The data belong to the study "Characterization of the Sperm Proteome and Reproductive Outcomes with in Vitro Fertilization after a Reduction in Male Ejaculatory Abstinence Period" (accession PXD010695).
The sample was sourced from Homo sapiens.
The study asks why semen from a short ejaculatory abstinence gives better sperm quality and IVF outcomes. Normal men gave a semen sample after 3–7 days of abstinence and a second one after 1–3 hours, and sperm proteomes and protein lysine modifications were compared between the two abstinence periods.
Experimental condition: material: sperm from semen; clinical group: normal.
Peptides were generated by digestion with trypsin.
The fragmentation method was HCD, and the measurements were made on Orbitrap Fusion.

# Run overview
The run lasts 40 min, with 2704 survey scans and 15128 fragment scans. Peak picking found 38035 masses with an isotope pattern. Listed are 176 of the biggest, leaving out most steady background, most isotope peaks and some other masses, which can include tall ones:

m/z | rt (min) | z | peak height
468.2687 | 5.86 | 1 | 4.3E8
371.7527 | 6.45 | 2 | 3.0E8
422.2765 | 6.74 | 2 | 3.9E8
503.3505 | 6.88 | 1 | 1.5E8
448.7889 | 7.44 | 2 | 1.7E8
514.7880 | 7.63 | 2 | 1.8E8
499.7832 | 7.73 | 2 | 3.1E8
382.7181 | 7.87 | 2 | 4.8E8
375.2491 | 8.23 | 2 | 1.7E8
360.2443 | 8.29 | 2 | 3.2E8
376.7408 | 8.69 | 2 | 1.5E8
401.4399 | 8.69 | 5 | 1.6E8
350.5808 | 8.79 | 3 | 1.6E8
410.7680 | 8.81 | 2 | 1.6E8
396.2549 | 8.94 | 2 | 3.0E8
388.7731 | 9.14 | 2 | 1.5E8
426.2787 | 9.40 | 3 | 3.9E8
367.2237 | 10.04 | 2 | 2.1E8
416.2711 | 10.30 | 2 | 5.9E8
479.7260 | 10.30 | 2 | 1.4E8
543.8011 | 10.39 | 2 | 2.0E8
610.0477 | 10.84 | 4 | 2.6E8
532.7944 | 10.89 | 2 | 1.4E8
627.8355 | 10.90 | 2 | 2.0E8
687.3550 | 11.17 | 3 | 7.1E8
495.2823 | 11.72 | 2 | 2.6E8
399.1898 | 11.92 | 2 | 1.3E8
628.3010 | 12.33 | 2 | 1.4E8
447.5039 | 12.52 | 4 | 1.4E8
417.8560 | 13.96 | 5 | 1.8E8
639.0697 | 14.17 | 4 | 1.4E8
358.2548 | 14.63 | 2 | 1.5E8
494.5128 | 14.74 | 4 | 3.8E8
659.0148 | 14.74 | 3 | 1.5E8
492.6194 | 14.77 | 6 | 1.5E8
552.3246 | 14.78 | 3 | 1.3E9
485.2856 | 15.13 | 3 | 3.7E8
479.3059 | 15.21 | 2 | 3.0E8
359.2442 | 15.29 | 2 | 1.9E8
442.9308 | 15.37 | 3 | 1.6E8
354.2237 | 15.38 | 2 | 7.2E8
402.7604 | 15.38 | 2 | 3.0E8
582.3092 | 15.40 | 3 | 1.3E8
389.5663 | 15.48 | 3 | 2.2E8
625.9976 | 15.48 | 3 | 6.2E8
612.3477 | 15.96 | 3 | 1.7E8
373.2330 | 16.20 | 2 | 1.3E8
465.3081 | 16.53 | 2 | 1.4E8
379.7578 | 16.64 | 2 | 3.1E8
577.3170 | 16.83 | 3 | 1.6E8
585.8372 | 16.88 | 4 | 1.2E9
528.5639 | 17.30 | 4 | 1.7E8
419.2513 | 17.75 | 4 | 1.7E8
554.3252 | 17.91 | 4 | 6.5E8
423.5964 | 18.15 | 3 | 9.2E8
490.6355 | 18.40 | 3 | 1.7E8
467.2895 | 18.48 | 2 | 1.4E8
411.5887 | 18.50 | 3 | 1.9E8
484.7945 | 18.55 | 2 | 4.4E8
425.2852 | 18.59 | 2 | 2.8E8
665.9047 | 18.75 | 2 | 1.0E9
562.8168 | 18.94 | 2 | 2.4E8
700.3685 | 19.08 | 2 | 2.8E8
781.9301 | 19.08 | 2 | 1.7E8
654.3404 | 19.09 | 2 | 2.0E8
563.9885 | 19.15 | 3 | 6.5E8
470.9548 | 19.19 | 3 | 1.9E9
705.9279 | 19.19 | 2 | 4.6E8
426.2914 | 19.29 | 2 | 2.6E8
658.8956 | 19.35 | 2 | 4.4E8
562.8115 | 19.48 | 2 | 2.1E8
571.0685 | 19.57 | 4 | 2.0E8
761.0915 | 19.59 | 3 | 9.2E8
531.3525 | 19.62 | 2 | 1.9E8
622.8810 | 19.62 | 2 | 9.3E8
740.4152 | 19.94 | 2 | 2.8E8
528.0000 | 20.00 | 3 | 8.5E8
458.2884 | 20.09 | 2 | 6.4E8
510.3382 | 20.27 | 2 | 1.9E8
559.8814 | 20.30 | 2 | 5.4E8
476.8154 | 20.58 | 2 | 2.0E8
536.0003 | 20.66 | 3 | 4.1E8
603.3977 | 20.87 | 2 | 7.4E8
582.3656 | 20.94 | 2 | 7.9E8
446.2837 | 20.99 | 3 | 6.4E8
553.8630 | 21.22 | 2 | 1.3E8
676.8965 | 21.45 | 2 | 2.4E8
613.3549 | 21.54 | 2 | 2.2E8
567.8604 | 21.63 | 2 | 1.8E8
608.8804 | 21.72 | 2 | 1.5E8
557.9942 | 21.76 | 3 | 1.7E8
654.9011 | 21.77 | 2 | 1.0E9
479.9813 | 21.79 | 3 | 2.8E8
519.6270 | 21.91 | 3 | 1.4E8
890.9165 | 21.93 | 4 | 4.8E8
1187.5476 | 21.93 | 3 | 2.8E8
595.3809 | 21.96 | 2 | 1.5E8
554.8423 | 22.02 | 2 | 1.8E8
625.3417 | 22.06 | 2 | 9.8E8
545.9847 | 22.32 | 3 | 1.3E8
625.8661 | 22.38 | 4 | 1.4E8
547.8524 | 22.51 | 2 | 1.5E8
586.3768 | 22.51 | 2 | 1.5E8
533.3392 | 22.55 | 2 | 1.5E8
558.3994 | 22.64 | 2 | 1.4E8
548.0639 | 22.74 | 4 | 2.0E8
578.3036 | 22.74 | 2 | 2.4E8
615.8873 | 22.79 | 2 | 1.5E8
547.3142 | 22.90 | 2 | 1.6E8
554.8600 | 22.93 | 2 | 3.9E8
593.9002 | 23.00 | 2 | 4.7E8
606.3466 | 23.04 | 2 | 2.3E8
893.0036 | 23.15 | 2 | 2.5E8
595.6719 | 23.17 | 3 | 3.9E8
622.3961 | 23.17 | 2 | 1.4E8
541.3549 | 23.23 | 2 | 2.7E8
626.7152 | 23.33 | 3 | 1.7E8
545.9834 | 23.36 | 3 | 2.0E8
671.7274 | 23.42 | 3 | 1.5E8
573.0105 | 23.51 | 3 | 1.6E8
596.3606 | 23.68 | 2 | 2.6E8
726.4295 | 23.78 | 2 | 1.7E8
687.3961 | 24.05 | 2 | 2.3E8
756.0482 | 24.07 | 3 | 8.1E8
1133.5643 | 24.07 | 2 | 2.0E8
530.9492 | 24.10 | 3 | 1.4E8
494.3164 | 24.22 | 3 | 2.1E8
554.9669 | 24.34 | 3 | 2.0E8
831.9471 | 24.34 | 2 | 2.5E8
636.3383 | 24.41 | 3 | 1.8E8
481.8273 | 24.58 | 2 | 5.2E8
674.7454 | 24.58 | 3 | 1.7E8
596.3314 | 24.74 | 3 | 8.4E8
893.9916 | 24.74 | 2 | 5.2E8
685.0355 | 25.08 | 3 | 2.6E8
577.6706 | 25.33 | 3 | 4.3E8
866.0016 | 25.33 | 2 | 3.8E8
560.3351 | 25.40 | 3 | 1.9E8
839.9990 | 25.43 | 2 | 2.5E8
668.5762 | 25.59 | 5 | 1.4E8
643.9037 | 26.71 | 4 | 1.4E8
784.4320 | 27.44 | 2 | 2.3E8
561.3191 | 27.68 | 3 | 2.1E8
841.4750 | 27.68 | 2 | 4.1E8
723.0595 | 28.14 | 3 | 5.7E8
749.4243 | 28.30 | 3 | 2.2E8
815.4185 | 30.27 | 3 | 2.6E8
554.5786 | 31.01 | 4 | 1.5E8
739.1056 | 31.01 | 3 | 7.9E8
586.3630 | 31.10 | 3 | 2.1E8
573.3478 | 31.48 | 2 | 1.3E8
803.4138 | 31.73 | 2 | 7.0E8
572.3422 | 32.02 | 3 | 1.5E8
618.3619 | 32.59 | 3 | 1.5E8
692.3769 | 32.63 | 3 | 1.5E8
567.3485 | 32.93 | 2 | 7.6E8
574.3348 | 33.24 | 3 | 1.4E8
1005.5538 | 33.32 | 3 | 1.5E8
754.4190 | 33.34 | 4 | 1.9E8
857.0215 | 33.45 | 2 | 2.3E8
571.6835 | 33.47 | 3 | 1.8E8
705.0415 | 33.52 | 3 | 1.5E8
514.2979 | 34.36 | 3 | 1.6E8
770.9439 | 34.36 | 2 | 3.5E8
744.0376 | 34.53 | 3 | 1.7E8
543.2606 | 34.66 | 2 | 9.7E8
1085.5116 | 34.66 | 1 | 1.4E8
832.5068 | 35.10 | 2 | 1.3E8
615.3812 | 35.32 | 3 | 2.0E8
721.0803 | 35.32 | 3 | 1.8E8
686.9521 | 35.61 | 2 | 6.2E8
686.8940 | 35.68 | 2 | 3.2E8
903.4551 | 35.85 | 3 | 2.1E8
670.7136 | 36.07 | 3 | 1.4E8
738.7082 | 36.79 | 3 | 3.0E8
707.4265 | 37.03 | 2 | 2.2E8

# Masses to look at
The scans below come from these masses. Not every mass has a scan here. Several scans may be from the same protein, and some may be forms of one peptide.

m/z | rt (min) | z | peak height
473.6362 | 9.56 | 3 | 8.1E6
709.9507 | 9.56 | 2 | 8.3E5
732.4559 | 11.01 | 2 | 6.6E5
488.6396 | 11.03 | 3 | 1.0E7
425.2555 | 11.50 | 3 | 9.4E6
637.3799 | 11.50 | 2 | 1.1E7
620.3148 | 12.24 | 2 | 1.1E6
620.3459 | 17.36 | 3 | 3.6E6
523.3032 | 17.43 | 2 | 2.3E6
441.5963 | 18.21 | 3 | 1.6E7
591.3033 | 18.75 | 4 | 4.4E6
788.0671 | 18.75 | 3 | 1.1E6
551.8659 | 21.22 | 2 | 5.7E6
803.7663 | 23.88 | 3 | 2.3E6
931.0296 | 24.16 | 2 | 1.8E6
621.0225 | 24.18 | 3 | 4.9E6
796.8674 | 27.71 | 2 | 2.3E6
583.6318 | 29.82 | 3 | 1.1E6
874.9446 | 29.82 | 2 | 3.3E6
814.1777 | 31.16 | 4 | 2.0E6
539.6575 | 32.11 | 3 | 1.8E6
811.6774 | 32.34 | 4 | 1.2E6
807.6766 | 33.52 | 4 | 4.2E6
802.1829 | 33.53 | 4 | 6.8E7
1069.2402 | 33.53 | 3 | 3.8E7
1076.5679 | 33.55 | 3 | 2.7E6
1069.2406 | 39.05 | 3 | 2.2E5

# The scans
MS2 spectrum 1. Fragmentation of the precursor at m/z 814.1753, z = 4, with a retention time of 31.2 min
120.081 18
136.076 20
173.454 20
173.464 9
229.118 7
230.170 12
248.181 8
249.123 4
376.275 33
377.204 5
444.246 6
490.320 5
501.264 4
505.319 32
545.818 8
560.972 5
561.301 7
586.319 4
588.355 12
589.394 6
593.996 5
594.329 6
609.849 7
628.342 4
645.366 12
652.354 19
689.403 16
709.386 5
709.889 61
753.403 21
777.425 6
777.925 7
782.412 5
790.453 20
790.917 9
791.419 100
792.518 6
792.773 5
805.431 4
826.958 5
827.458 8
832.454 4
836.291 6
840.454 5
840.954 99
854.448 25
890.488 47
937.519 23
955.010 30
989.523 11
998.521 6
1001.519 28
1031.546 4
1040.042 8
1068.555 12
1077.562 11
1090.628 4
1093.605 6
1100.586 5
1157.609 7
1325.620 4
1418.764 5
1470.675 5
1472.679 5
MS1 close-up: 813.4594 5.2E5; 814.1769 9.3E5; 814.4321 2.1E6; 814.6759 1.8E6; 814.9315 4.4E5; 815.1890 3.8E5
Proposed peptide: (tmt)-IK(tmt)W(diox)GDAGAEYVVESTGVFTTM(ox)EK(tmt), 0.85
Source protein: Glyceraldehyde-3-phosphate dehydrogenase (GAPDH, P04406)
Annotated peaks:
| m/z | ion |
|---|---|
| 791.419 | b10 2+ |
| 840.954 | b11 2+ |
| 709.889 | b9 2+ |
| 890.488 | b12 2+ |
| 376.275 | y1 |
| 505.319 | y2 |
| 955.010 | b13 2+ |
| 1001.519 | y6 |
| 854.448 | y5 |
| 937.519 | y6-CH4SO |
| 753.403 | y4 |
| 790.453 | y5-CH4SO |
| 136.076 | imm(Y) |
| 652.354 | y3 |
| 120.081 | imm(F) |
| 689.403 | y4-CH4SO |
| 588.355 | y3-CH4SO |
| 230.170 | tag ion |
| 1068.555 | b16-H2O 2+ |
| 645.366 | b8 2+ |
| 1077.562 | b16 2+ |
| 989.523 | b14-H2O 2+ |
| 1040.042 | b15-H2O 2+ |
| 545.818 | b5 2+ |
| 609.849 | b7 2+ |
| 1157.609 | y8 |
| 229.118 | int. VE |
| 1093.605 | y8-CH4SO |
| 998.521 | b14 2+ |
| 377.204 | y4 2+ |
| 782.412 | b10-H2O 2+ |
| 1100.586 | y7 |
| 1418.764 | b9 |
| 1090.628 | b5 |
| 501.264 | y6 2+ |
| 249.123 | int. FT |

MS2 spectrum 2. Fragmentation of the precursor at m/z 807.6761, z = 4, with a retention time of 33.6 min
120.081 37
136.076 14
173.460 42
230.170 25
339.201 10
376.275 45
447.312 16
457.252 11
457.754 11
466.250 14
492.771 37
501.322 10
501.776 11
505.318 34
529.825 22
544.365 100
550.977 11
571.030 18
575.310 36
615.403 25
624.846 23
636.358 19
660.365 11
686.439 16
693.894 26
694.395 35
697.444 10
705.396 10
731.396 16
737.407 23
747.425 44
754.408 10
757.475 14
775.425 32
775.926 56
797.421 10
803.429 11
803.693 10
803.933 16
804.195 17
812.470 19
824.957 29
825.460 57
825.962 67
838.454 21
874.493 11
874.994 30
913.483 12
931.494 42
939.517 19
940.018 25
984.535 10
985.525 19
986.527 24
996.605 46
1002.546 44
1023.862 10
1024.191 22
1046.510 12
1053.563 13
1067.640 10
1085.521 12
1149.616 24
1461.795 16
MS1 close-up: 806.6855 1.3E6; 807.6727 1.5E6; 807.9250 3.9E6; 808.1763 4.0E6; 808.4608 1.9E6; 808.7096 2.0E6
Proposed peptide: (tmt)-IK(tmt)WGDAGAEYVVESTGVFTTMEK(tmt) and a sodium ion in place of a proton (+21.982 Da), position not fixed by the fragments, 0.90
Source protein: Glyceraldehyde-3-phosphate dehydrogenase (GAPDH, P04406)
Annotated peaks:
| m/z | ion |
|---|---|
| 825.962 | b11 2+ M+2 |
| 825.460 | b11 2+ M+1 |
| 775.926 | b10 2+ M+1 |
| 376.275 | y1 |
| 120.081 | imm(F) |
| 694.395 | b9 2+ M+1 |
| 505.318 | y2 |
| 775.425 | b10 2+ |
| 824.957 | b11 2+ |
| 693.894 | b9 2+ |
| 230.170 | tag ion |
| 737.407 | y4 |
| 529.825 | b5 2+ |
| 838.454 | y5 |
| 985.525 | y6 |
| 636.358 | y3 |
| 136.076 | imm(Y) |
| 1085.521 | y18 2+ |
| 874.493 | b12 2+ |

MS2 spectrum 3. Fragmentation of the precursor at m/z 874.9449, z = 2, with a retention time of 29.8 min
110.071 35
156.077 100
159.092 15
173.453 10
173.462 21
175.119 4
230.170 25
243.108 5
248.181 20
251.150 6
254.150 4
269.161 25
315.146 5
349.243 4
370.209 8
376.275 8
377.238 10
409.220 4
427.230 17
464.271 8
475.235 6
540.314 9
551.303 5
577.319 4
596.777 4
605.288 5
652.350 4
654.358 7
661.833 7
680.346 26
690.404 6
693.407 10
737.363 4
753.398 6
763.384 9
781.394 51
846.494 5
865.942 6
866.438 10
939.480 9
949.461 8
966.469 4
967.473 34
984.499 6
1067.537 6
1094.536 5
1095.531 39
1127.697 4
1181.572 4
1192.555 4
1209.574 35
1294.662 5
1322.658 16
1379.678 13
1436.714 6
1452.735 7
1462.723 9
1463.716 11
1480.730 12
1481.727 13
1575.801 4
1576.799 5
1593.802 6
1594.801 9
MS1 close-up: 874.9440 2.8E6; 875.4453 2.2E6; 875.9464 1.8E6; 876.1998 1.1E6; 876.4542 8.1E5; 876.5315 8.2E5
Proposed peptide: (tmt)-FSSETWQNLGTLH, 0.99
Source protein: Putative protein-lysine deacylase ABHD14B (ABHD14B, Q96IU4)
Annotated peaks:
| m/z | ion |
|---|---|
| 156.077 | y1 |
| 781.394 | b5 |
| 1095.531 | b7 |
| 110.071 | imm(H) |
| 1209.574 | b8 |
| 967.473 | b6 |
| 680.346 | b4 |
| 269.161 | y2 |
| 230.170 | tag ion |
| 427.230 | y4 |
| 1322.658 | b9 |
| 159.092 | imm(W) |
| 1379.678 | b10 |
| 1481.727 | b11 M+1 |
| 1480.730 | b11 |
| 1463.716 | b11-H2O M+1 |
| 866.438 | p-NH3 2+ |
| 377.238 | b1 |
| 939.480 | a6 |
| 1462.723 | b11-H2O |
| 540.314 | y5 |
| 763.384 | b5-H2O |
| 1594.801 | b12 M+1 |
| 949.461 | b6-H2O |
| 464.271 | b2 |
| 370.209 | y3 |
| 1452.735 | a11 |
| 654.358 | y6 |
| 1593.802 | b12 |
| 1067.537 | a7 |
| 865.942 | p-H2O 2+ |
| 251.150 | y2-H2O |
| 753.398 | a5 |
| 551.303 | b3 |
| 243.108 | int. QN |
| 1576.799 | b12-NH3 |
| 315.146 | int. WQ |
| 1294.662 | a9 |
| 1181.572 | a8 |
| 1575.801 | b12-H2O |
| 652.350 | a4 |
| 349.243 | a1 |
| 1192.555 | b8-NH3 |
| 409.220 | y4-H2O |

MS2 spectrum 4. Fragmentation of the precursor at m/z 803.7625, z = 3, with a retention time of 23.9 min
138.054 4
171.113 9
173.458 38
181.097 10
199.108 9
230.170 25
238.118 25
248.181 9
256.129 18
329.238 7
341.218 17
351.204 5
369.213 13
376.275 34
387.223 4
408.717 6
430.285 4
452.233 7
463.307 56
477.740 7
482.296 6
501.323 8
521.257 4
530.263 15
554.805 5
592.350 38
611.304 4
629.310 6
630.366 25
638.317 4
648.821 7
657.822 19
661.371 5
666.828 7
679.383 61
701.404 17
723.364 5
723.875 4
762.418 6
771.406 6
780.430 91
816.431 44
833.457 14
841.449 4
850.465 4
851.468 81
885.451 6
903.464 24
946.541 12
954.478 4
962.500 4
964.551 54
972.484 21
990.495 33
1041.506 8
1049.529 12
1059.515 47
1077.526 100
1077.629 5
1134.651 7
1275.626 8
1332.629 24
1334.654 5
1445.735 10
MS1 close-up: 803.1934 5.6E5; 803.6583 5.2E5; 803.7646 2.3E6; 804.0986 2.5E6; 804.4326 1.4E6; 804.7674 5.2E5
Proposed peptide: (tmt)-VTAEADSSSPTGILATSESK(tmt), 0.99
Source protein: Shootin-1 (SHTN1, A0MZ66)
Annotated peaks:
| m/z | ion |
|---|---|
| 1077.526 | b9 |
| 780.430 | y5 |
| 851.468 | y6 |
| 679.383 | y4 |
| 463.307 | y2 |
| 964.551 | y7 |
| 1059.515 | b9-H2O |
| 816.431 | b6 |
| 592.350 | y3 |
| 376.275 | y1 |
| 990.495 | b8 |
| 630.366 | b4 |
| 238.118 | int. PTG-H2O |
| 230.170 | tag ion |
| 903.464 | b7 |
| 972.484 | b8-H2O |
| 256.129 | int. PTG |
| 701.404 | b5 |
| 833.457 | y6-H2O |
| 369.213 | int. PTGI |
| 946.541 | y7-H2O |
| 1049.529 | a9 |
| 181.097 | int. PT-H2O |
| 1445.735 | b13 |
| 199.108 | int. PT |
| 171.113 | int. GI |
| 501.323 | b3 |
| 1275.626 | b11 |
| 329.238 | b1 |
| 1134.651 | y9 |
| 885.451 | b7-H2O |
| 762.418 | y5-H2O |
| 482.296 | int. PTGIL |
| 661.371 | y4-H2O |
| 1077.629 | y8 |
| 962.500 | a8 |
| 430.285 | b2 |

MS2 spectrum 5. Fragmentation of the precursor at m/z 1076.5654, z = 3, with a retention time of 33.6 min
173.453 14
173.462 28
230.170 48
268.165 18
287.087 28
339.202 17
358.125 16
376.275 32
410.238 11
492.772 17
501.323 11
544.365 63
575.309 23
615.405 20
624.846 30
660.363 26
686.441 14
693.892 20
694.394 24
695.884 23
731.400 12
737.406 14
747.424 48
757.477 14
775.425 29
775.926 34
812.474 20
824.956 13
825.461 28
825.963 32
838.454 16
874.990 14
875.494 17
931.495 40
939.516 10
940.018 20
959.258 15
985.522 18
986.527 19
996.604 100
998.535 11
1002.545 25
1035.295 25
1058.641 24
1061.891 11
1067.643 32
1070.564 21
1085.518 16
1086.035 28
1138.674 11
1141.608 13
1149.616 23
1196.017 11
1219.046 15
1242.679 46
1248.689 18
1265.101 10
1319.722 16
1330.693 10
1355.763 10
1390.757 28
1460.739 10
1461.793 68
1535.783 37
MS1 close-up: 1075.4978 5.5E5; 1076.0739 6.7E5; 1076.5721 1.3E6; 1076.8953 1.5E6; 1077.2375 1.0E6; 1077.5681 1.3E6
Proposed peptide: (tmt)-IK(tmt)WGDAGAEYVVESTGVFTTMEK(tmt) + a sodium ion in place of a proton (+21.982 Da) (site open), 0.40
Source protein: Glyceraldehyde-3-phosphate dehydrogenase (GAPDH, P04406), if the peptide is right
Annotated peaks:
| m/z | ion |
|---|---|
| 230.170 | tag ion |
| 775.926 | b10 2+ M+1 |
| 376.275 | y1 |
| 775.425 | b10 2+ |
| 1058.641 | b5 |
| 694.394 | b9 2+ M+1 |
| 1070.564 | p-H2O 3+ |
| 693.892 | b9 2+ |
| 986.527 | y6 M+1 |
| 985.522 | y6 |
| 838.454 | y5 |
| 1085.518 | y18 2+ |
| 737.406 | y4 |
| 824.956 | b11 2+ |
| 1141.608 | y8 |

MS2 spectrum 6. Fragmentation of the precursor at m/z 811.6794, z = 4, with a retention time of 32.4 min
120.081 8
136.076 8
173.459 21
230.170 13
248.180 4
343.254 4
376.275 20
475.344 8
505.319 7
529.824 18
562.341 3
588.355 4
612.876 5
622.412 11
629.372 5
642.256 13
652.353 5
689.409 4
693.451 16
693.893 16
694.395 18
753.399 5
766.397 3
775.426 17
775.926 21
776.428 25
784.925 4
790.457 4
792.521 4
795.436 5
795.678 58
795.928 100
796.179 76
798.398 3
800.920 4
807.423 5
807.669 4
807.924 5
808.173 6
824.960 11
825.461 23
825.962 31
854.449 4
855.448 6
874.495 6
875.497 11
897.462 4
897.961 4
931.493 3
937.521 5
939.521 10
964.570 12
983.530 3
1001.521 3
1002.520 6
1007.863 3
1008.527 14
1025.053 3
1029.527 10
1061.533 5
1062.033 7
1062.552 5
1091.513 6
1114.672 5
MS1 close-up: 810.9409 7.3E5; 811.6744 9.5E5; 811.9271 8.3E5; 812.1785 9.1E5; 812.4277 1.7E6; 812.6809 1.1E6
Compared with scan 2, this peptide measures about 16.01 Da heavier. Recurring here: scan 2's b5 2+, b9 2+, b10 2+, b11 2+, b12 2+, y1 and y2. Moved by the same mass: that scan's y5 to 854.449, y6 to 1001.521.
Proposed peptide: (tmt)-IK(tmt)WGDAGAEYVVESTGVFTTM(ox)EK(tmt) + a sodium ion in place of a proton (+21.982 Da) (site open), 0.90
Source protein: Glyceraldehyde-3-phosphate dehydrogenase (GAPDH, P04406)
Annotated peaks:
| m/z | ion |
|---|---|
| 795.928 | p-CH4SO 4+ M+1 |
| 796.179 | p-CH4SO 4+ M+2 |
| 795.678 | p-CH4SO 4+ |
| 776.428 | b10 2+ M+2 |
| 775.926 | b10 2+ M+1 |
| 376.275 | y1 |
| 529.824 | b5 2+ |
| 694.395 | b9 2+ M+1 |
| 775.426 | b10 2+ |
| 693.893 | b9 2+ |
| 230.170 | tag ion |
| 824.960 | b11 2+ |
| 136.076 | imm(Y) |
| 120.081 | imm(F) |
| 505.319 | y2 |
| 874.495 | b12 2+ |
| 808.173 | p-NH3 4+ M+3 |
| 807.924 | p-NH3 4+ M+2 |
| 807.423 | p-NH3 4+ |
| 753.399 | y4 |
| 629.372 | b8 2+ |
| 937.521 | y6-CH4SO |
| 652.353 | y3 |
| 790.457 | y5-CH4SO |
| 343.254 | b1 |
| 854.449 | y5 |
| 588.355 | y3-CH4SO |
| 807.669 | p-NH3 4+ M+1 |
| 1001.521 | y6 |
| 766.397 | y12-CH4SO 2+ |
| 798.398 | y12 2+ |

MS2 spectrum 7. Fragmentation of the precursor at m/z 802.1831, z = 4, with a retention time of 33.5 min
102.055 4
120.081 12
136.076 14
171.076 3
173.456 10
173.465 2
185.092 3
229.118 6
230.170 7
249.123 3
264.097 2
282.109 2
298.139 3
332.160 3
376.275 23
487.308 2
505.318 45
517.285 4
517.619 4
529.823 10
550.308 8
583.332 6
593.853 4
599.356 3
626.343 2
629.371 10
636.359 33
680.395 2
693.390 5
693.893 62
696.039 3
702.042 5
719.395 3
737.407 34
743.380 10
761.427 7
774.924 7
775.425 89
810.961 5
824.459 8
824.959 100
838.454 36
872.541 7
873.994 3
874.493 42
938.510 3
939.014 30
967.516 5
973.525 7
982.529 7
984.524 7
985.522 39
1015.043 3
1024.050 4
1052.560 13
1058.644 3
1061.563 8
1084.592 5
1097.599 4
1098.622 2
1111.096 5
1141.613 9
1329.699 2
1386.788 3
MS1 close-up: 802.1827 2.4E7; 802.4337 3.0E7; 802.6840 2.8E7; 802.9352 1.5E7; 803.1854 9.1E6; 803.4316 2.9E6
Compared with scan 2, this peptide measures about 21.97 Da lighter. Shared peaks include that scan's b11 2+, b12 2+, y1, y2, y3, y4, y5 and y6.
Proposed peptide: (tmt)-IK(tmt)WGDAGAEYVVESTGVFTTMEK(tmt), 0.99
Source protein: Glyceraldehyde-3-phosphate dehydrogenase (GAPDH, P04406)
Annotated peaks:
| m/z | ion |
|---|---|
| 824.959 | b11 2+ |
| 775.425 | b10 2+ |
| 693.893 | b9 2+ |
| 505.318 | y2 |
| 874.493 | b12 2+ |
| 985.522 | y6 |
| 838.454 | y5 |
| 737.407 | y4 |
| 636.359 | y3 |
| 939.014 | b13 2+ |
| 376.275 | y1 |
| 136.076 | imm(Y) |
| 1052.560 | b16-H2O 2+ |
| 120.081 | imm(F) |
| 529.823 | b5 2+ |
| 629.371 | b8 2+ |
| 1141.613 | y8 |
| 1061.563 | b16 2+ |
| 230.170 | tag ion |
| 982.529 | b14 2+ |
| 973.525 | b14-H2O 2+ |
| 229.118 | int. VE |
| 967.516 | y6-H2O |
| 1111.096 | b17 2+ |
| 1084.592 | y7 |
| 1024.050 | b15-H2O 2+ |
| 593.853 | b7 2+ |
| 102.055 | imm(E) |
| 249.123 | int. FT |
| 1058.644 | b5 |
| 1386.788 | b9 |
| 719.395 | y4-H2O |
| 1329.699 | y10 |
| 487.308 | y2-H2O |

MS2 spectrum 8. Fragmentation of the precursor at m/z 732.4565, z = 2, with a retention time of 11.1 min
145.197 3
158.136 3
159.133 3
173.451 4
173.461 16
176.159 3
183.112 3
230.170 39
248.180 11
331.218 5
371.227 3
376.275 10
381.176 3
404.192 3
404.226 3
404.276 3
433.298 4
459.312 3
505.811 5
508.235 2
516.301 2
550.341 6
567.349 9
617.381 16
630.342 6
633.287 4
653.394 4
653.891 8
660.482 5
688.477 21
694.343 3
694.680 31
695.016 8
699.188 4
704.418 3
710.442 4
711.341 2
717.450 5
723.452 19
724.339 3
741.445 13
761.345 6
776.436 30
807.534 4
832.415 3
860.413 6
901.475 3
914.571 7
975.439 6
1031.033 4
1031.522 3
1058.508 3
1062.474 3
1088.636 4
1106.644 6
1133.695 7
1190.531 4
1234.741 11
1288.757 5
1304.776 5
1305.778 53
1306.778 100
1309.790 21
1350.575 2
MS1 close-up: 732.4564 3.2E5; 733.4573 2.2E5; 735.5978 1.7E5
Proposed peptide: (tmt)-TK(tmt)PESSK(tmt), 0.65
Source protein: Shootin-1 (SHTN1, A0MZ66), if the peptide is right
Annotated peaks:
| m/z | ion |
|---|---|
| 230.170 | tag ion |
| 776.436 | y5 |
| 688.477 | b2 |
| 723.452 | p-H2O 2+ |
| 376.275 | y1 |
| 567.349 | y6 2+ |
| 1133.695 | y6 |
| 914.571 | b4 |
| 550.341 | y3 |
| 331.218 | b1 |
| 660.482 | a2 |
| 1088.636 | b6 |

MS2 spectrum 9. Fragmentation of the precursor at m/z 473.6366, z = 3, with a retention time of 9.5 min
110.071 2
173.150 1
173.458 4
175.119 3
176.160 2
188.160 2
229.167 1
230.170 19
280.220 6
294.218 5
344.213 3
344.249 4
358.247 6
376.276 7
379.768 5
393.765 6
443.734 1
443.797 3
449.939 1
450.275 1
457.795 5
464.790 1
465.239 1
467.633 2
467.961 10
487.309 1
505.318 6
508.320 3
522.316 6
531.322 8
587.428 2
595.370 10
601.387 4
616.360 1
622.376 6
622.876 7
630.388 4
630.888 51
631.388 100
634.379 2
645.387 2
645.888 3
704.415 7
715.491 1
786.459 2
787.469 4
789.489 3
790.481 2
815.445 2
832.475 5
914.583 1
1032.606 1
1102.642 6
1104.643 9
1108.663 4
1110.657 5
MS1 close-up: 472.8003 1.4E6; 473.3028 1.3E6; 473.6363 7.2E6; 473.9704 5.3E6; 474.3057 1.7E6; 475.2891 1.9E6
Proposed peptide: (tmt)-K(tmt)GAAQEK(tmt), 0.98
Source protein: MYCBP-associated protein (MYCBPAP, Q8TBZ2)
Annotated peaks:
| m/z | ion |
|---|---|
| 230.170 | tag ion |
| 467.961 | p-NH3 3+ |
| 376.276 | y1 |
| 704.415 | y4 |
| 358.247 | b3 2+ |
| 505.318 | y2 |
| 522.316 | b6 2+ |
| 393.765 | b4 2+ |
| 832.475 | y6 |
| 457.795 | b5 2+ |
| 294.218 | b1 2+ |
| 587.428 | b1 |
| 467.633 | p-H2O 3+ |
| 815.445 | y6-NH3 |
| 715.491 | b3 |
| 914.583 | b5 |
| 487.309 | y2-H2O |

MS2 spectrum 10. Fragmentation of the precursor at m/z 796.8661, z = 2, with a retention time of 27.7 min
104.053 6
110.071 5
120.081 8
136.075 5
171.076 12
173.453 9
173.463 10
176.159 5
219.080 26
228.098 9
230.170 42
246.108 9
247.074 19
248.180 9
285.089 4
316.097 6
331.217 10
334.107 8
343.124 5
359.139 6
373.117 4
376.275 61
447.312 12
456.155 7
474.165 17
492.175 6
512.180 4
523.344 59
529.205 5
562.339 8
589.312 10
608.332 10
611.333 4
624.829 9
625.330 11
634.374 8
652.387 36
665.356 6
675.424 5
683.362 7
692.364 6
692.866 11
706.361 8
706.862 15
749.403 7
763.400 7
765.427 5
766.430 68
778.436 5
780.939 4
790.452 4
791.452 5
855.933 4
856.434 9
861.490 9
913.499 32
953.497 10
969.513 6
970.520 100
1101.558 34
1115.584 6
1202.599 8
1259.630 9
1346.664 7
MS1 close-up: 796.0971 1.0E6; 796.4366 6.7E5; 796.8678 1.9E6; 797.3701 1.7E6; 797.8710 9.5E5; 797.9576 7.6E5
Proposed peptide: DMSGTMGFNEFK(tmt), 0.99
Source protein: Sorcin (SRI, P30626)
Annotated peaks:
| m/z | ion |
|---|---|
| 970.520 | y6 |
| 766.430 | y4 |
| 376.275 | y1 |
| 523.344 | y2 |
| 230.170 | tag ion |
| 652.387 | y3 |
| 1101.558 | y7 |
| 913.499 | y5 |
| 219.080 | a2 |
| 247.074 | b2 |
| 474.165 | b5-H2O |
| 953.497 | y6-NH3 |
| 228.098 | int. SGT-H2O |
| 1259.630 | y9 |
| 246.108 | int. SGT |
| 634.374 | y3-H2O |
| 1202.599 | y8 |
| 334.107 | b3 |
| 120.081 | imm(F) |
| 749.403 | y4-NH3 |
| 1346.664 | y10 |
| 104.053 | imm(M) |
| 316.097 | b3-H2O |
| 492.175 | b5 |
| 373.117 | b4-H2O |

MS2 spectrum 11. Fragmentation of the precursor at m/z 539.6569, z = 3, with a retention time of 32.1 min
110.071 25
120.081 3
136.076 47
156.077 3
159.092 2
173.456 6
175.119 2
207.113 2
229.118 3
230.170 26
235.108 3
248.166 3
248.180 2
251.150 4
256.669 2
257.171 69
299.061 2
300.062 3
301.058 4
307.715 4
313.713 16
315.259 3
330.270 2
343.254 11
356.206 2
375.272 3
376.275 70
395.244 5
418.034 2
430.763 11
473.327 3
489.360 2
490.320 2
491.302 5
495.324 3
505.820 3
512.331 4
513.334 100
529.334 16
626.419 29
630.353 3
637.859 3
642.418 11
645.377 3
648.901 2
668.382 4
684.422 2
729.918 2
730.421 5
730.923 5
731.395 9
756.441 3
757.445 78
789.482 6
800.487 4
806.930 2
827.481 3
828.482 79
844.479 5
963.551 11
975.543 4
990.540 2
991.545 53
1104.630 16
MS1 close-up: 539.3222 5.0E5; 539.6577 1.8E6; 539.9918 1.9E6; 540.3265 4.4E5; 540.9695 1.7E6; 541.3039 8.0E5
Proposed peptide: (tmt)-LWLDAYLHK(tmt), 0.99
Source protein: Acyl-CoA 6-desaturase (FADS2, O95864)
Annotated peaks:
| m/z | ion |
|---|---|
| 513.334 | y2 |
| 828.482 | b5 |
| 757.445 | b4 |
| 376.275 | y1 |
| 257.171 | y2 2+ |
| 991.545 | b6 |
| 136.076 | imm(Y) |
| 626.419 | y3 |
| 230.170 | tag ion |
| 110.071 | imm(H) |
| 529.334 | b2 |
| 313.713 | y3 2+ |
| 1104.630 | b7 |
| 430.763 | y5 2+ |
| 642.418 | b3 |
| 343.254 | b1 |
| 963.551 | a6 |
| 789.482 | y4 |
| 395.244 | y4 2+ |
| 800.487 | a5 |
| 975.543 | y6 |
| 251.150 | int. LH |
| 315.259 | a1 |
| 235.108 | int. AY |
| 229.118 | int. LD |
| 495.324 | y2-H2O |
| 637.859 | y8 2+ |
| 207.113 | int. AY-CO |
| 159.092 | imm(W) |

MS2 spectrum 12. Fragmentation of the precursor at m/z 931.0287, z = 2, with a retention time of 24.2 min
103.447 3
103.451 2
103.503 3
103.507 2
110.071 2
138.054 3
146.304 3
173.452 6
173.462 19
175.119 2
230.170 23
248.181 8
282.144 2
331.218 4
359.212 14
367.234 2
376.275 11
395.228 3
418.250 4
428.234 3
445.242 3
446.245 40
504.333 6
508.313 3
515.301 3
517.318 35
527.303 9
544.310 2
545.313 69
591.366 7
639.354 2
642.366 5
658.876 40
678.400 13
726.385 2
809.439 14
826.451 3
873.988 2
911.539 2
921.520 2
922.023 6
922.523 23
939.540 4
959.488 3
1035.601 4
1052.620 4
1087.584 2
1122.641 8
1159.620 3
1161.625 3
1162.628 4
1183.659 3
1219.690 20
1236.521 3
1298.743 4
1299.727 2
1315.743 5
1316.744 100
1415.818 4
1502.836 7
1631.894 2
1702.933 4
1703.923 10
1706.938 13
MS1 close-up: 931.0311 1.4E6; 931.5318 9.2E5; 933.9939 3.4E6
Proposed peptide: (tmt)-ESVPPSIIMSSQK(tmt), 0.99
Source protein: NADH dehydrogenase [ubiquinone] 1 alpha subcomplex subunit 7 (NDUFA7, O95182)
Annotated peaks:
| m/z | ion |
|---|---|
| 1316.744 | y10 |
| 545.313 | b3 |
| 446.245 | b2 |
| 658.876 | y10 2+ |
| 517.318 | a3 |
| 922.523 | y6 |
| 230.170 | tag ion |
| 1219.690 | y9 |
| 809.439 | y5 |
| 359.212 | b1 |
| 678.400 | y4 |
| 376.275 | y1 |
| 527.303 | b3-H2O |
| 1122.641 | y8 |
| 1502.836 | y12 |
| 591.366 | y3 |
| 922.023 | p-H2O 2+ |
| 504.333 | y2 |
| 642.366 | b4 |
| 331.218 | a1 |
| 1052.620 | b8 |
| 1035.601 | y7 |
| 418.250 | a2 |
| 1298.743 | y10-H2O |
| 1415.818 | y11 |
| 939.540 | b7 |
| 395.228 | int. PPSI |
| 508.313 | int. PPSII |
| 428.234 | b2-H2O |
| 1183.659 | b9 |
| 826.451 | b6 |
| 921.520 | b7-H2O |
| 1299.727 | y10-NH3 |
| 282.144 | int. PPS |
| 639.354 | int. PPSIIM |
| 911.539 | a7 |

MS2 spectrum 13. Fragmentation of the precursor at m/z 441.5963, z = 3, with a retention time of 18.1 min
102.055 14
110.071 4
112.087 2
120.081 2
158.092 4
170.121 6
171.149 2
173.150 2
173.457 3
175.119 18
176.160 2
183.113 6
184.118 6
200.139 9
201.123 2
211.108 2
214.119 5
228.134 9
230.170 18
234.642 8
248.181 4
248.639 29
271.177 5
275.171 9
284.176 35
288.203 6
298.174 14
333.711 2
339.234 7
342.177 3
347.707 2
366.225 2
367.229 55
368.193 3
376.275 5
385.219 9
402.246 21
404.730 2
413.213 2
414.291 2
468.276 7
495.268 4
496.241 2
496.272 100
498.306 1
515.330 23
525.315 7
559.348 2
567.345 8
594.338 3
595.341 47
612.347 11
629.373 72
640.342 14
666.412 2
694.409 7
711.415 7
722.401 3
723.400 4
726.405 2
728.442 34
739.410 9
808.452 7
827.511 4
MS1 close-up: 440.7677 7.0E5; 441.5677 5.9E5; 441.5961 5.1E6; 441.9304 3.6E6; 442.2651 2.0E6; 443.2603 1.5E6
Proposed peptide: (tmt)-HEVVNINLR, 0.99
Source protein: Glutathione S-transferase omega-2 (GSTO2, Q9H4Y5)
Annotated peaks:
| m/z | ion |
|---|---|
| 496.272 | b2 |
| 629.373 | y5 |
| 367.229 | b1 |
| 595.341 | b3 |
| 728.442 | y6 |
| 248.639 | b2 2+ |
| 515.330 | y4 |
| 402.246 | y3 |
| 230.170 | tag ion |
| 175.119 | y1 |
| 102.055 | imm(E) |
| 298.174 | b3 2+ |
| 612.347 | y5-NH3 |
| 228.134 | int. NI |
| 385.219 | y3-NH3 |
| 200.139 | int. NI-CO |
| 567.345 | a3 |
| 339.234 | a1 |
| 468.276 | a2 |
| 711.415 | y6-NH3 |
| 808.452 | b5 |
| 694.409 | b4 |
| 184.118 | b1 2+ |
| 288.203 | y2 |
| 214.119 | int. VN |
| 271.177 | y2-NH3 |
| 158.092 | y1-NH3 |
| 110.071 | imm(H) |
| 827.511 | y7 |
| 342.177 | int. NIN |
| 404.730 | b5 2+ |
| 347.707 | b4 2+ |
| 112.087 | imm(R-NH3) |
| 666.412 | a4 |
| 498.306 | y4-NH3 |

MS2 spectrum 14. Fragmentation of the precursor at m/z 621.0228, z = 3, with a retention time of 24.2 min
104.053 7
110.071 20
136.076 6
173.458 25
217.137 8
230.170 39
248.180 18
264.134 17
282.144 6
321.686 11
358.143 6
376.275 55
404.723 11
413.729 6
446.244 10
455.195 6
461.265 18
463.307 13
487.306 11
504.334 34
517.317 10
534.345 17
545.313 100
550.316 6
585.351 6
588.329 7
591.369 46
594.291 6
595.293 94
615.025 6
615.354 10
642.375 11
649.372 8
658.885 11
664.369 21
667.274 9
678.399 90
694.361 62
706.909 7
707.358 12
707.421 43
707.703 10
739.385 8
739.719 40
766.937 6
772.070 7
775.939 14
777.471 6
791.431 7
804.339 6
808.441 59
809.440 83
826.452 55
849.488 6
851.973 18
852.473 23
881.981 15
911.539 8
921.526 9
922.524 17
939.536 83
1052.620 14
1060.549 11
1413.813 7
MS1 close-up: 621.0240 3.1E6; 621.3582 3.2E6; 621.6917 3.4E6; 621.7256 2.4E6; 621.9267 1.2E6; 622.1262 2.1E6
Same neutral mass as scan 12, in a different charge state and at about the same time. The peaks in common include scan 12's b7, b8, y1, y2, y3, y4, y5 and y6.
Proposed peptide: (tmt)-ESVPPSIIMSSQK(tmt), 0.99
Source protein: NADH dehydrogenase [ubiquinone] 1 alpha subcomplex subunit 7 (NDUFA7, O95182)
Annotated peaks:
| m/z | ion |
|---|---|
| 545.313 | b3 |
| 678.399 | y4 |
| 809.440 | y5 |
| 939.536 | b7 |
| 808.441 | b6-H2O |
| 826.452 | b6 |
| 376.275 | y1 |
| 591.369 | y3 |
| 230.170 | tag ion |
| 504.334 | y2 |
| 922.524 | y6 |
| 264.134 | int. PPS-H2O |
| 1052.620 | b8 |
| 487.306 | y2-NH3 |
| 517.317 | a3 |
| 615.354 | p-H2O 3+ M+1 |
| 446.244 | b2 |
| 921.526 | b7-H2O |
| 911.539 | a7 |
| 791.431 | y5-H2O |
| 104.053 | imm(M) |
| 282.144 | int. PPS |
| 615.025 | p-H2O 3+ |

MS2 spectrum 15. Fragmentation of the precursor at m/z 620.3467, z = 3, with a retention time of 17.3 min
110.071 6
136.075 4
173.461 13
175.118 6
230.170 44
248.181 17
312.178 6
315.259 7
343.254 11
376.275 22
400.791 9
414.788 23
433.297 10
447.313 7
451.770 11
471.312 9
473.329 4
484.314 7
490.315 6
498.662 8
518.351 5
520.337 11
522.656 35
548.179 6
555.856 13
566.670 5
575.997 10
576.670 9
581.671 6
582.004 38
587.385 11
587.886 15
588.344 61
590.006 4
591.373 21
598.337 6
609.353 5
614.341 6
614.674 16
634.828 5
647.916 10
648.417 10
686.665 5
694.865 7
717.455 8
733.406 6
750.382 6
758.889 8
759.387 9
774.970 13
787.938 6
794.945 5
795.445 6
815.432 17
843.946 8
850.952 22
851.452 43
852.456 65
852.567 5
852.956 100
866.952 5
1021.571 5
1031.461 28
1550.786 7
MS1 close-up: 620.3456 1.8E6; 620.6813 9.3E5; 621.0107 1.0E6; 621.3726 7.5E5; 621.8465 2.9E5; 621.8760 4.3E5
Proposed peptide: (tmt)-LQK(tmt)PNAAIRDC(cam)D, 0.99
Source protein: Hsc70-interacting protein (ST13, P50502) (or a close relative)
Annotated peaks:
| m/z | ion |
|---|---|
| 230.170 | tag ion |
| 1031.461 | y9 |
| 414.788 | b3 2+ |
| 591.373 | b7 2+ |
| 614.674 | p-NH3 3+ |
| 774.970 | b10-NH3 2+ |
| 555.856 | b6 2+ |
| 520.337 | b5 2+ |
| 343.254 | b1 |
| 648.417 | b8 2+ M+1 |
| 647.916 | b8 2+ |
| 759.387 | y11 2+ M+1 |
| 471.312 | b2 |
| 717.455 | b9-NH3 2+ |
| 758.889 | y11 2+ |
| 694.865 | y10 2+ |
| 315.259 | a1 |
| 548.179 | y4-NH3 |
| 614.341 | p-H2O 3+ |
| 750.382 | y11-NH3 2+ |

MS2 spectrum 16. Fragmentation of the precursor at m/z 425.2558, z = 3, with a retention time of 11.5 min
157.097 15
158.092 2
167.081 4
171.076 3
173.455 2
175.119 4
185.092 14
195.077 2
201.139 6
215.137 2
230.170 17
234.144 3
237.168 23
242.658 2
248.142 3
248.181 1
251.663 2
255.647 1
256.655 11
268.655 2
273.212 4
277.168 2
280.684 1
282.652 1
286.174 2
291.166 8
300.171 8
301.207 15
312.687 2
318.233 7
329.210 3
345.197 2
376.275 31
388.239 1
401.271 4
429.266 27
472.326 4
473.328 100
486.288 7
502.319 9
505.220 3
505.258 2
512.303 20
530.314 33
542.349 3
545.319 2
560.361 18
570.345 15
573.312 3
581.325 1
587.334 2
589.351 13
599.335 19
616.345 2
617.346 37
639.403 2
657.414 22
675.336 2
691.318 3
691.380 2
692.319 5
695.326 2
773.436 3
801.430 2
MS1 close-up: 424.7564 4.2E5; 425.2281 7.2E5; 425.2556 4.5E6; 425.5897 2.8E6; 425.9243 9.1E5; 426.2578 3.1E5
Proposed peptide: (tmt)-AQTSPSPK(tmt), 0.99
Source protein: ATP synthase F(1) complex subunit beta, mitochondrial (ATP5F1B, P06576)
Annotated peaks:
| m/z | ion |
|---|---|
| 473.328 | y2 |
| 617.346 | b4 |
| 530.314 | b3 |
| 376.275 | y1 |
| 429.266 | b2 |
| 237.168 | y2 2+ |
| 657.414 | y4 |
| 512.303 | b3-H2O |
| 599.335 | b4-H2O |
| 560.361 | y3 |
| 230.170 | tag ion |
| 157.097 | int. SP-CO |
| 301.207 | b1 |
| 185.092 | int. SP |
| 589.351 | a4 |
| 502.319 | a3 |
| 401.271 | a2 |
| 167.081 | int. SP-H2O |
| 273.212 | a1 |
| 542.349 | y3-H2O |
| 773.436 | a6 |
| 329.210 | y4 2+ |
| 639.403 | y4-H2O |
| 801.430 | b6 |
| 280.684 | y3 2+ |

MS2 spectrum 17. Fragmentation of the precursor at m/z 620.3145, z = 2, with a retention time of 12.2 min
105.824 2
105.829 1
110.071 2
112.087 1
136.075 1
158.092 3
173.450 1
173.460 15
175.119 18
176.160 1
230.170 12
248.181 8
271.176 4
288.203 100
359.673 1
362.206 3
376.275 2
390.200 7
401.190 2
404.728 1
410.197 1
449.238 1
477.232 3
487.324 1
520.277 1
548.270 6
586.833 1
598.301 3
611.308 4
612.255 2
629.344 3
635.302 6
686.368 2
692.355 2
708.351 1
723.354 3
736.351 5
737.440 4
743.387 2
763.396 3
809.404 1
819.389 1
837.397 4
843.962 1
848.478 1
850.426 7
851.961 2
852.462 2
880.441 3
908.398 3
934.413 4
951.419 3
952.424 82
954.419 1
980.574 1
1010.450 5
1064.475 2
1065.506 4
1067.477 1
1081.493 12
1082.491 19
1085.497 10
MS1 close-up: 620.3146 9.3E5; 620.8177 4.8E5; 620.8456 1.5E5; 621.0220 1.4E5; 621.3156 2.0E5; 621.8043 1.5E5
Proposed peptide: (tmt)-C(cam)SASTTDLR, 0.99
Source protein: F-BAR domain only protein 2 (FCHO2, Q0JRZ9)
Annotated peaks:
| m/z | ion |
|---|---|
| 288.203 | y2 |
| 952.424 | b7 |
| 175.119 | y1 |
| 230.170 | tag ion |
| 390.200 | b1 |
| 850.426 | y8 |
| 635.302 | b4 |
| 548.270 | b3 |
| 736.351 | b5 |
| 837.397 | b6 |
| 271.176 | y2-NH3 |
| 1065.506 | b8 |
| 611.308 | p-H2O 2+ |
| 934.413 | b7-H2O |
| 362.206 | a1 |
| 477.232 | b2 |
| 158.092 | y1-NH3 |
| 763.396 | y7 |
| 692.355 | y6 |
| 809.404 | a6 |
| 112.087 | imm(R-NH3) |
| 819.389 | b6-H2O |
| 449.238 | a2 |
| 520.277 | a3 |
| 708.351 | a5 |

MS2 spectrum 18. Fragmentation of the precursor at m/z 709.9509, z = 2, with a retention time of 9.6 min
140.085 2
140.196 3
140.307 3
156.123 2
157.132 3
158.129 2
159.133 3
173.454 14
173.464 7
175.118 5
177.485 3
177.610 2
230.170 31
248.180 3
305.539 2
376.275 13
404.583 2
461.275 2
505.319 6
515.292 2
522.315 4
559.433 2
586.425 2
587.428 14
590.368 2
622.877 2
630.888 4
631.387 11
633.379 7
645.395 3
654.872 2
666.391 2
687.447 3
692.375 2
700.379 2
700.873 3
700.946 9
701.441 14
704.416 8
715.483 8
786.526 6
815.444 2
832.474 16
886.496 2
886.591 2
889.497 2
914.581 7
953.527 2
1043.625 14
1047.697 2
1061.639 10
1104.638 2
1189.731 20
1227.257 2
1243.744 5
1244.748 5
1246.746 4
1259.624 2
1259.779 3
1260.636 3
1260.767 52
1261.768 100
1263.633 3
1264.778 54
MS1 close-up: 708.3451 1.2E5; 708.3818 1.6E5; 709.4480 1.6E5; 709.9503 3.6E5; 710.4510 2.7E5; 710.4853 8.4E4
Same neutral mass as scan 9, in a different charge state and at about the same time. Recurring here: scan 9's b1, b3, b5, b6 2+, y1, y2, y4 and y6.
Proposed peptide: (tmt)-K(tmt)GAAQEK(tmt), 0.98
Source protein: MYCBP-associated protein (MYCBPAP, Q8TBZ2)
Annotated peaks:
| m/z | ion |
|---|---|
| 230.170 | tag ion |
| 832.474 | y6 |
| 587.428 | b1 |
| 701.441 | p-NH3 2+ |
| 1043.625 | b6 |
| 376.275 | y1 |
| 700.946 | p-H2O 2+ |
| 704.416 | y4 |
| 715.483 | b3 |
| 914.581 | b5 |
| 633.379 | y3 |
| 786.526 | b4 |
| 505.319 | y2 |
| 522.315 | b6 2+ |
| 559.433 | a1 |
| 886.591 | a5 |
| 815.444 | y6-NH3 |

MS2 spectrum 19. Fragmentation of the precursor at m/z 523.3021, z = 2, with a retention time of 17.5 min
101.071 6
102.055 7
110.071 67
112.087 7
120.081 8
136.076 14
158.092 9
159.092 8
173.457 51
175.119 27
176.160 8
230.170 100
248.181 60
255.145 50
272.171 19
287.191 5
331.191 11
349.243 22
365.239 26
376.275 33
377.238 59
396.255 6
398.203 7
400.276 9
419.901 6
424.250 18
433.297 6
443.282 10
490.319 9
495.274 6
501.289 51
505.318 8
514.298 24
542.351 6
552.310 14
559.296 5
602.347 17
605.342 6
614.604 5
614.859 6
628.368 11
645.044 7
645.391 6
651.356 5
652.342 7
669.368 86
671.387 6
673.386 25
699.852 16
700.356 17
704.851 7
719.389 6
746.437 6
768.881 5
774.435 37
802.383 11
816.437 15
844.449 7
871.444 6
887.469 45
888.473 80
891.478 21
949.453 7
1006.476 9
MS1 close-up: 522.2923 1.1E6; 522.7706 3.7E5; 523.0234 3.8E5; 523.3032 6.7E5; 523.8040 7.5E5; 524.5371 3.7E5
Proposed peptide: (tmt)-FPQATPR, 0.99
Source protein: Uncharacterized protein C11orf52 (C11orf52, Q96A22)
Annotated peaks:
| m/z | ion |
|---|---|
| 230.170 | tag ion |
| 669.368 | y6 |
| 377.238 | b1 |
| 255.145 | y2-NH3 |
| 774.435 | b5 |
| 175.119 | y1 |
| 673.386 | b4 |
| 514.298 | p-H2O 2+ |
| 349.243 | a1 |
| 272.171 | y2 |
| 602.347 | b3 |
| 158.092 | y1-NH3 |
| 120.081 | imm(F) |
| 112.087 | imm(R-NH3) |
| 652.342 | y6-NH3 |
| 398.203 | int. PQAT |
| 746.437 | a5 |
| 645.391 | a4 |
| 101.071 | imm(Q) |
| 651.356 | y6-H2O |

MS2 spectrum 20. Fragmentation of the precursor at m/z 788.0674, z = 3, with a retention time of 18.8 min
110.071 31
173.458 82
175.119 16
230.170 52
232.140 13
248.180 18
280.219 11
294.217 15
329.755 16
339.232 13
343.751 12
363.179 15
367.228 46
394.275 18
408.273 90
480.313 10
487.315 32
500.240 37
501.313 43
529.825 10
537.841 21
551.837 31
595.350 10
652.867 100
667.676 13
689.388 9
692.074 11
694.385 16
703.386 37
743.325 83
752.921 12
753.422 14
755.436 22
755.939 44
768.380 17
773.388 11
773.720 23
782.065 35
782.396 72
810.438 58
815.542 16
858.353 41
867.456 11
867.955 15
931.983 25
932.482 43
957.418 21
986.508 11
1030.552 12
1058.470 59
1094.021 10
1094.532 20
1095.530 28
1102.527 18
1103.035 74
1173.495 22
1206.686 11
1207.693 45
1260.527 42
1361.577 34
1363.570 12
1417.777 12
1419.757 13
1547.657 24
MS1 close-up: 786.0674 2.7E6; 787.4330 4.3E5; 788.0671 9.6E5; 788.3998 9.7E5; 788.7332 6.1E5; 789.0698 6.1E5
Proposed peptide: (tmt)-K(tmt)VEWTSDTVDNEHMGR, 0.99
Source protein: E3 ubiquitin-protein ligase PPP1R11 (PPP1R11, O60927)
Annotated peaks:
| m/z | ion |
|---|---|
| 652.867 | b7 2+ |
| 408.273 | b3 2+ |
| 743.325 | y6 |
| 782.396 | p-NH3 3+ |
| 1058.470 | y9 |
| 810.438 | b10 2+ |
| 230.170 | tag ion |
| 501.313 | b4 2+ |
| 932.482 | b12 2+ M+1 |
| 1260.527 | y11 |
| 858.353 | y7 |
| 500.240 | y4 |
| 703.386 | b8 2+ |
| 782.065 | p-H2O 3+ |
| 1361.577 | y12 |
| 110.071 | imm(H) |
| 551.837 | b5 2+ |
| 931.983 | b12 2+ |
| 1547.657 | y13 |
| 1173.495 | y10 |
| 957.418 | y8 |
| 1094.532 | b15 2+ |
| 815.542 | b3 |
| 175.119 | y1 |
| 694.385 | b8-H2O 2+ |
| 867.955 | b11 2+ M+1 |
| 294.217 | b1 2+ |
| 363.179 | y3 |
| 753.422 | b9 2+ M+1 |
| 232.140 | y2 |
| 752.921 | b9 2+ |
| 343.751 | b2 2+ |
| 867.456 | b11 2+ |
| 595.350 | b6 2+ |

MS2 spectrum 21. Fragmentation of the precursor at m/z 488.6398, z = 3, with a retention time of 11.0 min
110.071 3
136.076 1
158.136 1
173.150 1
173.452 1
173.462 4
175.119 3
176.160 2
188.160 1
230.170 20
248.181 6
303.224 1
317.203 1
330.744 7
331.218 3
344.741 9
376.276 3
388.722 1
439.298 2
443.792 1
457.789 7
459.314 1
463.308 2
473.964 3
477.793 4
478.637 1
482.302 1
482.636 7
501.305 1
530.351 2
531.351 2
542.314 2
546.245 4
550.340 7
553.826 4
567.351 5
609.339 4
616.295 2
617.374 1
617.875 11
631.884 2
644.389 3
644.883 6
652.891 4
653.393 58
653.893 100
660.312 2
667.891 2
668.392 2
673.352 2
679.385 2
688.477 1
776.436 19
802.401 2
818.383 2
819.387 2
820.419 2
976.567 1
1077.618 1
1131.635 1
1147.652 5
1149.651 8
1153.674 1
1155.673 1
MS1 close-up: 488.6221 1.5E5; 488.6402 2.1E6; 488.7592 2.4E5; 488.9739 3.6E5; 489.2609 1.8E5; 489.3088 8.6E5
Proposed peptide: (tmt)-TK(tmt)PESSK(tmt), 0.99
Source protein: Shootin-1 (SHTN1, A0MZ66)
Annotated peaks:
| m/z | ion |
|---|---|
| 230.170 | tag ion |
| 776.436 | y5 |
| 344.741 | b2 2+ |
| 457.789 | b4 2+ |
| 550.340 | y3 |
| 482.636 | p-H2O 3+ |
| 567.351 | y6 2+ |
| 376.276 | y1 |
| 331.218 | b1 |
| 679.385 | y4 |
| 463.308 | y2 |
| 501.305 | b5 2+ |
| 688.477 | b2 |
| 388.722 | y5 2+ |
| 303.224 | a1 |

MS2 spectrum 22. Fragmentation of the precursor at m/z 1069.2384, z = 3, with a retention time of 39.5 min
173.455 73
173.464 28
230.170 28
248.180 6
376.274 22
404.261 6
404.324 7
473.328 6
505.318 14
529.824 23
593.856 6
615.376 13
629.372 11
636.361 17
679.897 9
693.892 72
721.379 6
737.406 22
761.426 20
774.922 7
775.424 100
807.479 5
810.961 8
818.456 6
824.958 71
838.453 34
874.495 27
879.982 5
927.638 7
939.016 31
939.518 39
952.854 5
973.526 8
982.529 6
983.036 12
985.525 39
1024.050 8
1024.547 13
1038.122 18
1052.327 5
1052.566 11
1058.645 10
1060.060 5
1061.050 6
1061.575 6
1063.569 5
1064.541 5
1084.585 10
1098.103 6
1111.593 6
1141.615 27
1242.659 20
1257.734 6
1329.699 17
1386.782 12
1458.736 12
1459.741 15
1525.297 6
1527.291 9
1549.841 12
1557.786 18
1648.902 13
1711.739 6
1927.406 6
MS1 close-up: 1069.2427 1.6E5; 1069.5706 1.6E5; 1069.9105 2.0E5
Same neutral mass as scan 7, at another charge, but 6 min later. Recurring here: scan 7's y2, y3, y4, y5, y6, y7, y8 and y10.
Proposed peptide: (tmt)-IK(tmt)WGDAGAEYVVESTGVFTTMEK(tmt), 0.99
Source protein: Glyceraldehyde-3-phosphate dehydrogenase (GAPDH, P04406)
Annotated peaks:
| m/z | ion |
|---|---|
| 775.424 | b10 2+ |
| 693.892 | b9 2+ |
| 824.958 | b11 2+ |
| 985.525 | y6 |
| 939.518 | b13 2+ M+1 |
| 838.453 | y5 |
| 939.016 | b13 2+ |
| 230.170 | tag ion |
| 1141.615 | y8 |
| 874.495 | b12 2+ |
| 529.824 | b5 2+ |
| 737.406 | y4 |
| 376.274 | y1 |
| 1242.659 | y9 |
| 1557.786 | y12 |
| 636.361 | y3 |
| 1329.699 | y10 |
| 1459.741 | y11 M+1 |
| 505.318 | y2 |
| 1024.547 | b15-NH3 2+ |
| 1648.902 | b11 |
| 1386.782 | b9 |
| 1458.736 | y11 |
| 1549.841 | b10 |
| 983.036 | b14 2+ M+1 |
| 629.372 | b8 2+ |
| 1052.566 | b16-H2O 2+ |
| 1058.645 | b5 |
| 1084.585 | y7 |
| 1024.050 | b15-H2O 2+ |
| 973.526 | b14-H2O 2+ |
| 982.529 | b14 2+ |
| 1257.734 | b8 |
| 1061.575 | b16 2+ |
| 593.856 | b7 2+ |
| 1063.569 | p-NH3 3+ |

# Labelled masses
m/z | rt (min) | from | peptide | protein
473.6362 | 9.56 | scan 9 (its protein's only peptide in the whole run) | (tmt)-K(tmt)GAAQEK(tmt) | MYCBPAP (rests on one peptide)
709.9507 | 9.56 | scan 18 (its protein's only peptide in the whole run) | (tmt)-K(tmt)GAAQEK(tmt) | MYCBPAP (rests on one peptide)
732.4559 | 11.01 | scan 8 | (tmt)-TK(tmt)PESSK(tmt) (uncertain) | SHTN1, if the peptide is right
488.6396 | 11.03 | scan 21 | (tmt)-TK(tmt)PESSK(tmt) | SHTN1
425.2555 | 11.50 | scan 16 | (tmt)-AQTSPSPK(tmt) | ATP5F1B
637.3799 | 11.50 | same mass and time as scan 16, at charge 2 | (tmt)-AQTSPSPK(tmt) | ATP5F1B
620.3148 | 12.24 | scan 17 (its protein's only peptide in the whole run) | (tmt)-C(cam)SASTTDLR | FCHO2 (rests on one peptide)
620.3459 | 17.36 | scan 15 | (tmt)-LQK(tmt)PNAAIRDC(cam)D | ST13 (or a close relative)
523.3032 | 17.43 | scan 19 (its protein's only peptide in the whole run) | (tmt)-FPQATPR | C11orf52 (rests on one peptide)
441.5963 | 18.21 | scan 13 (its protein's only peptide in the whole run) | (tmt)-HEVVNINLR | GSTO2 (rests on one peptide)
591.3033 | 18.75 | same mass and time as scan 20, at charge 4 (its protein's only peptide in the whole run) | (tmt)-K(tmt)VEWTSDTVDNEHMGR | PPP1R11 (rests on one peptide)
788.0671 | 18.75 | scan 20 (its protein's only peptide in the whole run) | (tmt)-K(tmt)VEWTSDTVDNEHMGR | PPP1R11 (rests on one peptide)
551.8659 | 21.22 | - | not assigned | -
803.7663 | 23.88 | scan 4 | (tmt)-VTAEADSSSPTGILATSESK(tmt) | SHTN1
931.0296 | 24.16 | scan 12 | (tmt)-ESVPPSIIMSSQK(tmt) | NDUFA7
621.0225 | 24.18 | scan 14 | (tmt)-ESVPPSIIMSSQK(tmt) | NDUFA7
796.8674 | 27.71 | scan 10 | DMSGTMGFNEFK(tmt) | SRI
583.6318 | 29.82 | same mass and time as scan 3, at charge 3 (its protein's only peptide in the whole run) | (tmt)-FSSETWQNLGTLH | ABHD14B (rests on one peptide)
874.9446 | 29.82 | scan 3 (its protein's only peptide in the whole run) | (tmt)-FSSETWQNLGTLH | ABHD14B (rests on one peptide)
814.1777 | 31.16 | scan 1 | (tmt)-IK(tmt)W(diox)GDAGAEYVVESTGVFTTM(ox)EK(tmt) | GAPDH
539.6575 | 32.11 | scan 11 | (tmt)-LWLDAYLHK(tmt) | FADS2
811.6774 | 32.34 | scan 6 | (tmt)-IK(tmt)WGDAGAEYVVESTGVFTTM(ox)EK(tmt) + a sodium ion in place of a proton (+21.982 Da) (site open) | GAPDH
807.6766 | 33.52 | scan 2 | (tmt)-IK(tmt)WGDAGAEYVVESTGVFTTMEK(tmt) plus a sodium ion in place of a proton (+21.982 Da), site not determined | GAPDH
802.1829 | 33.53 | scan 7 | (tmt)-IK(tmt)WGDAGAEYVVESTGVFTTMEK(tmt) | GAPDH
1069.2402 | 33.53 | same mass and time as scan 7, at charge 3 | (tmt)-IK(tmt)WGDAGAEYVVESTGVFTTMEK(tmt) | GAPDH
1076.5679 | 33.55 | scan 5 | (tmt)-IK(tmt)WGDAGAEYVVESTGVFTTMEK(tmt) and a sodium ion in place of a proton (+21.982 Da), position not fixed by the fragments (only a guess) | GAPDH, if the peptide is right
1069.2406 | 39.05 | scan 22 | (tmt)-IK(tmt)WGDAGAEYVVESTGVFTTMEK(tmt) | GAPDH

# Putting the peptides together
- Scans 4 and 21: 2 peptides of Shootin-1 (SHTN1, A0MZ66). These scans cover residues 434-440 and 486-505 of its 631 residues. Scan 8 may belong here too.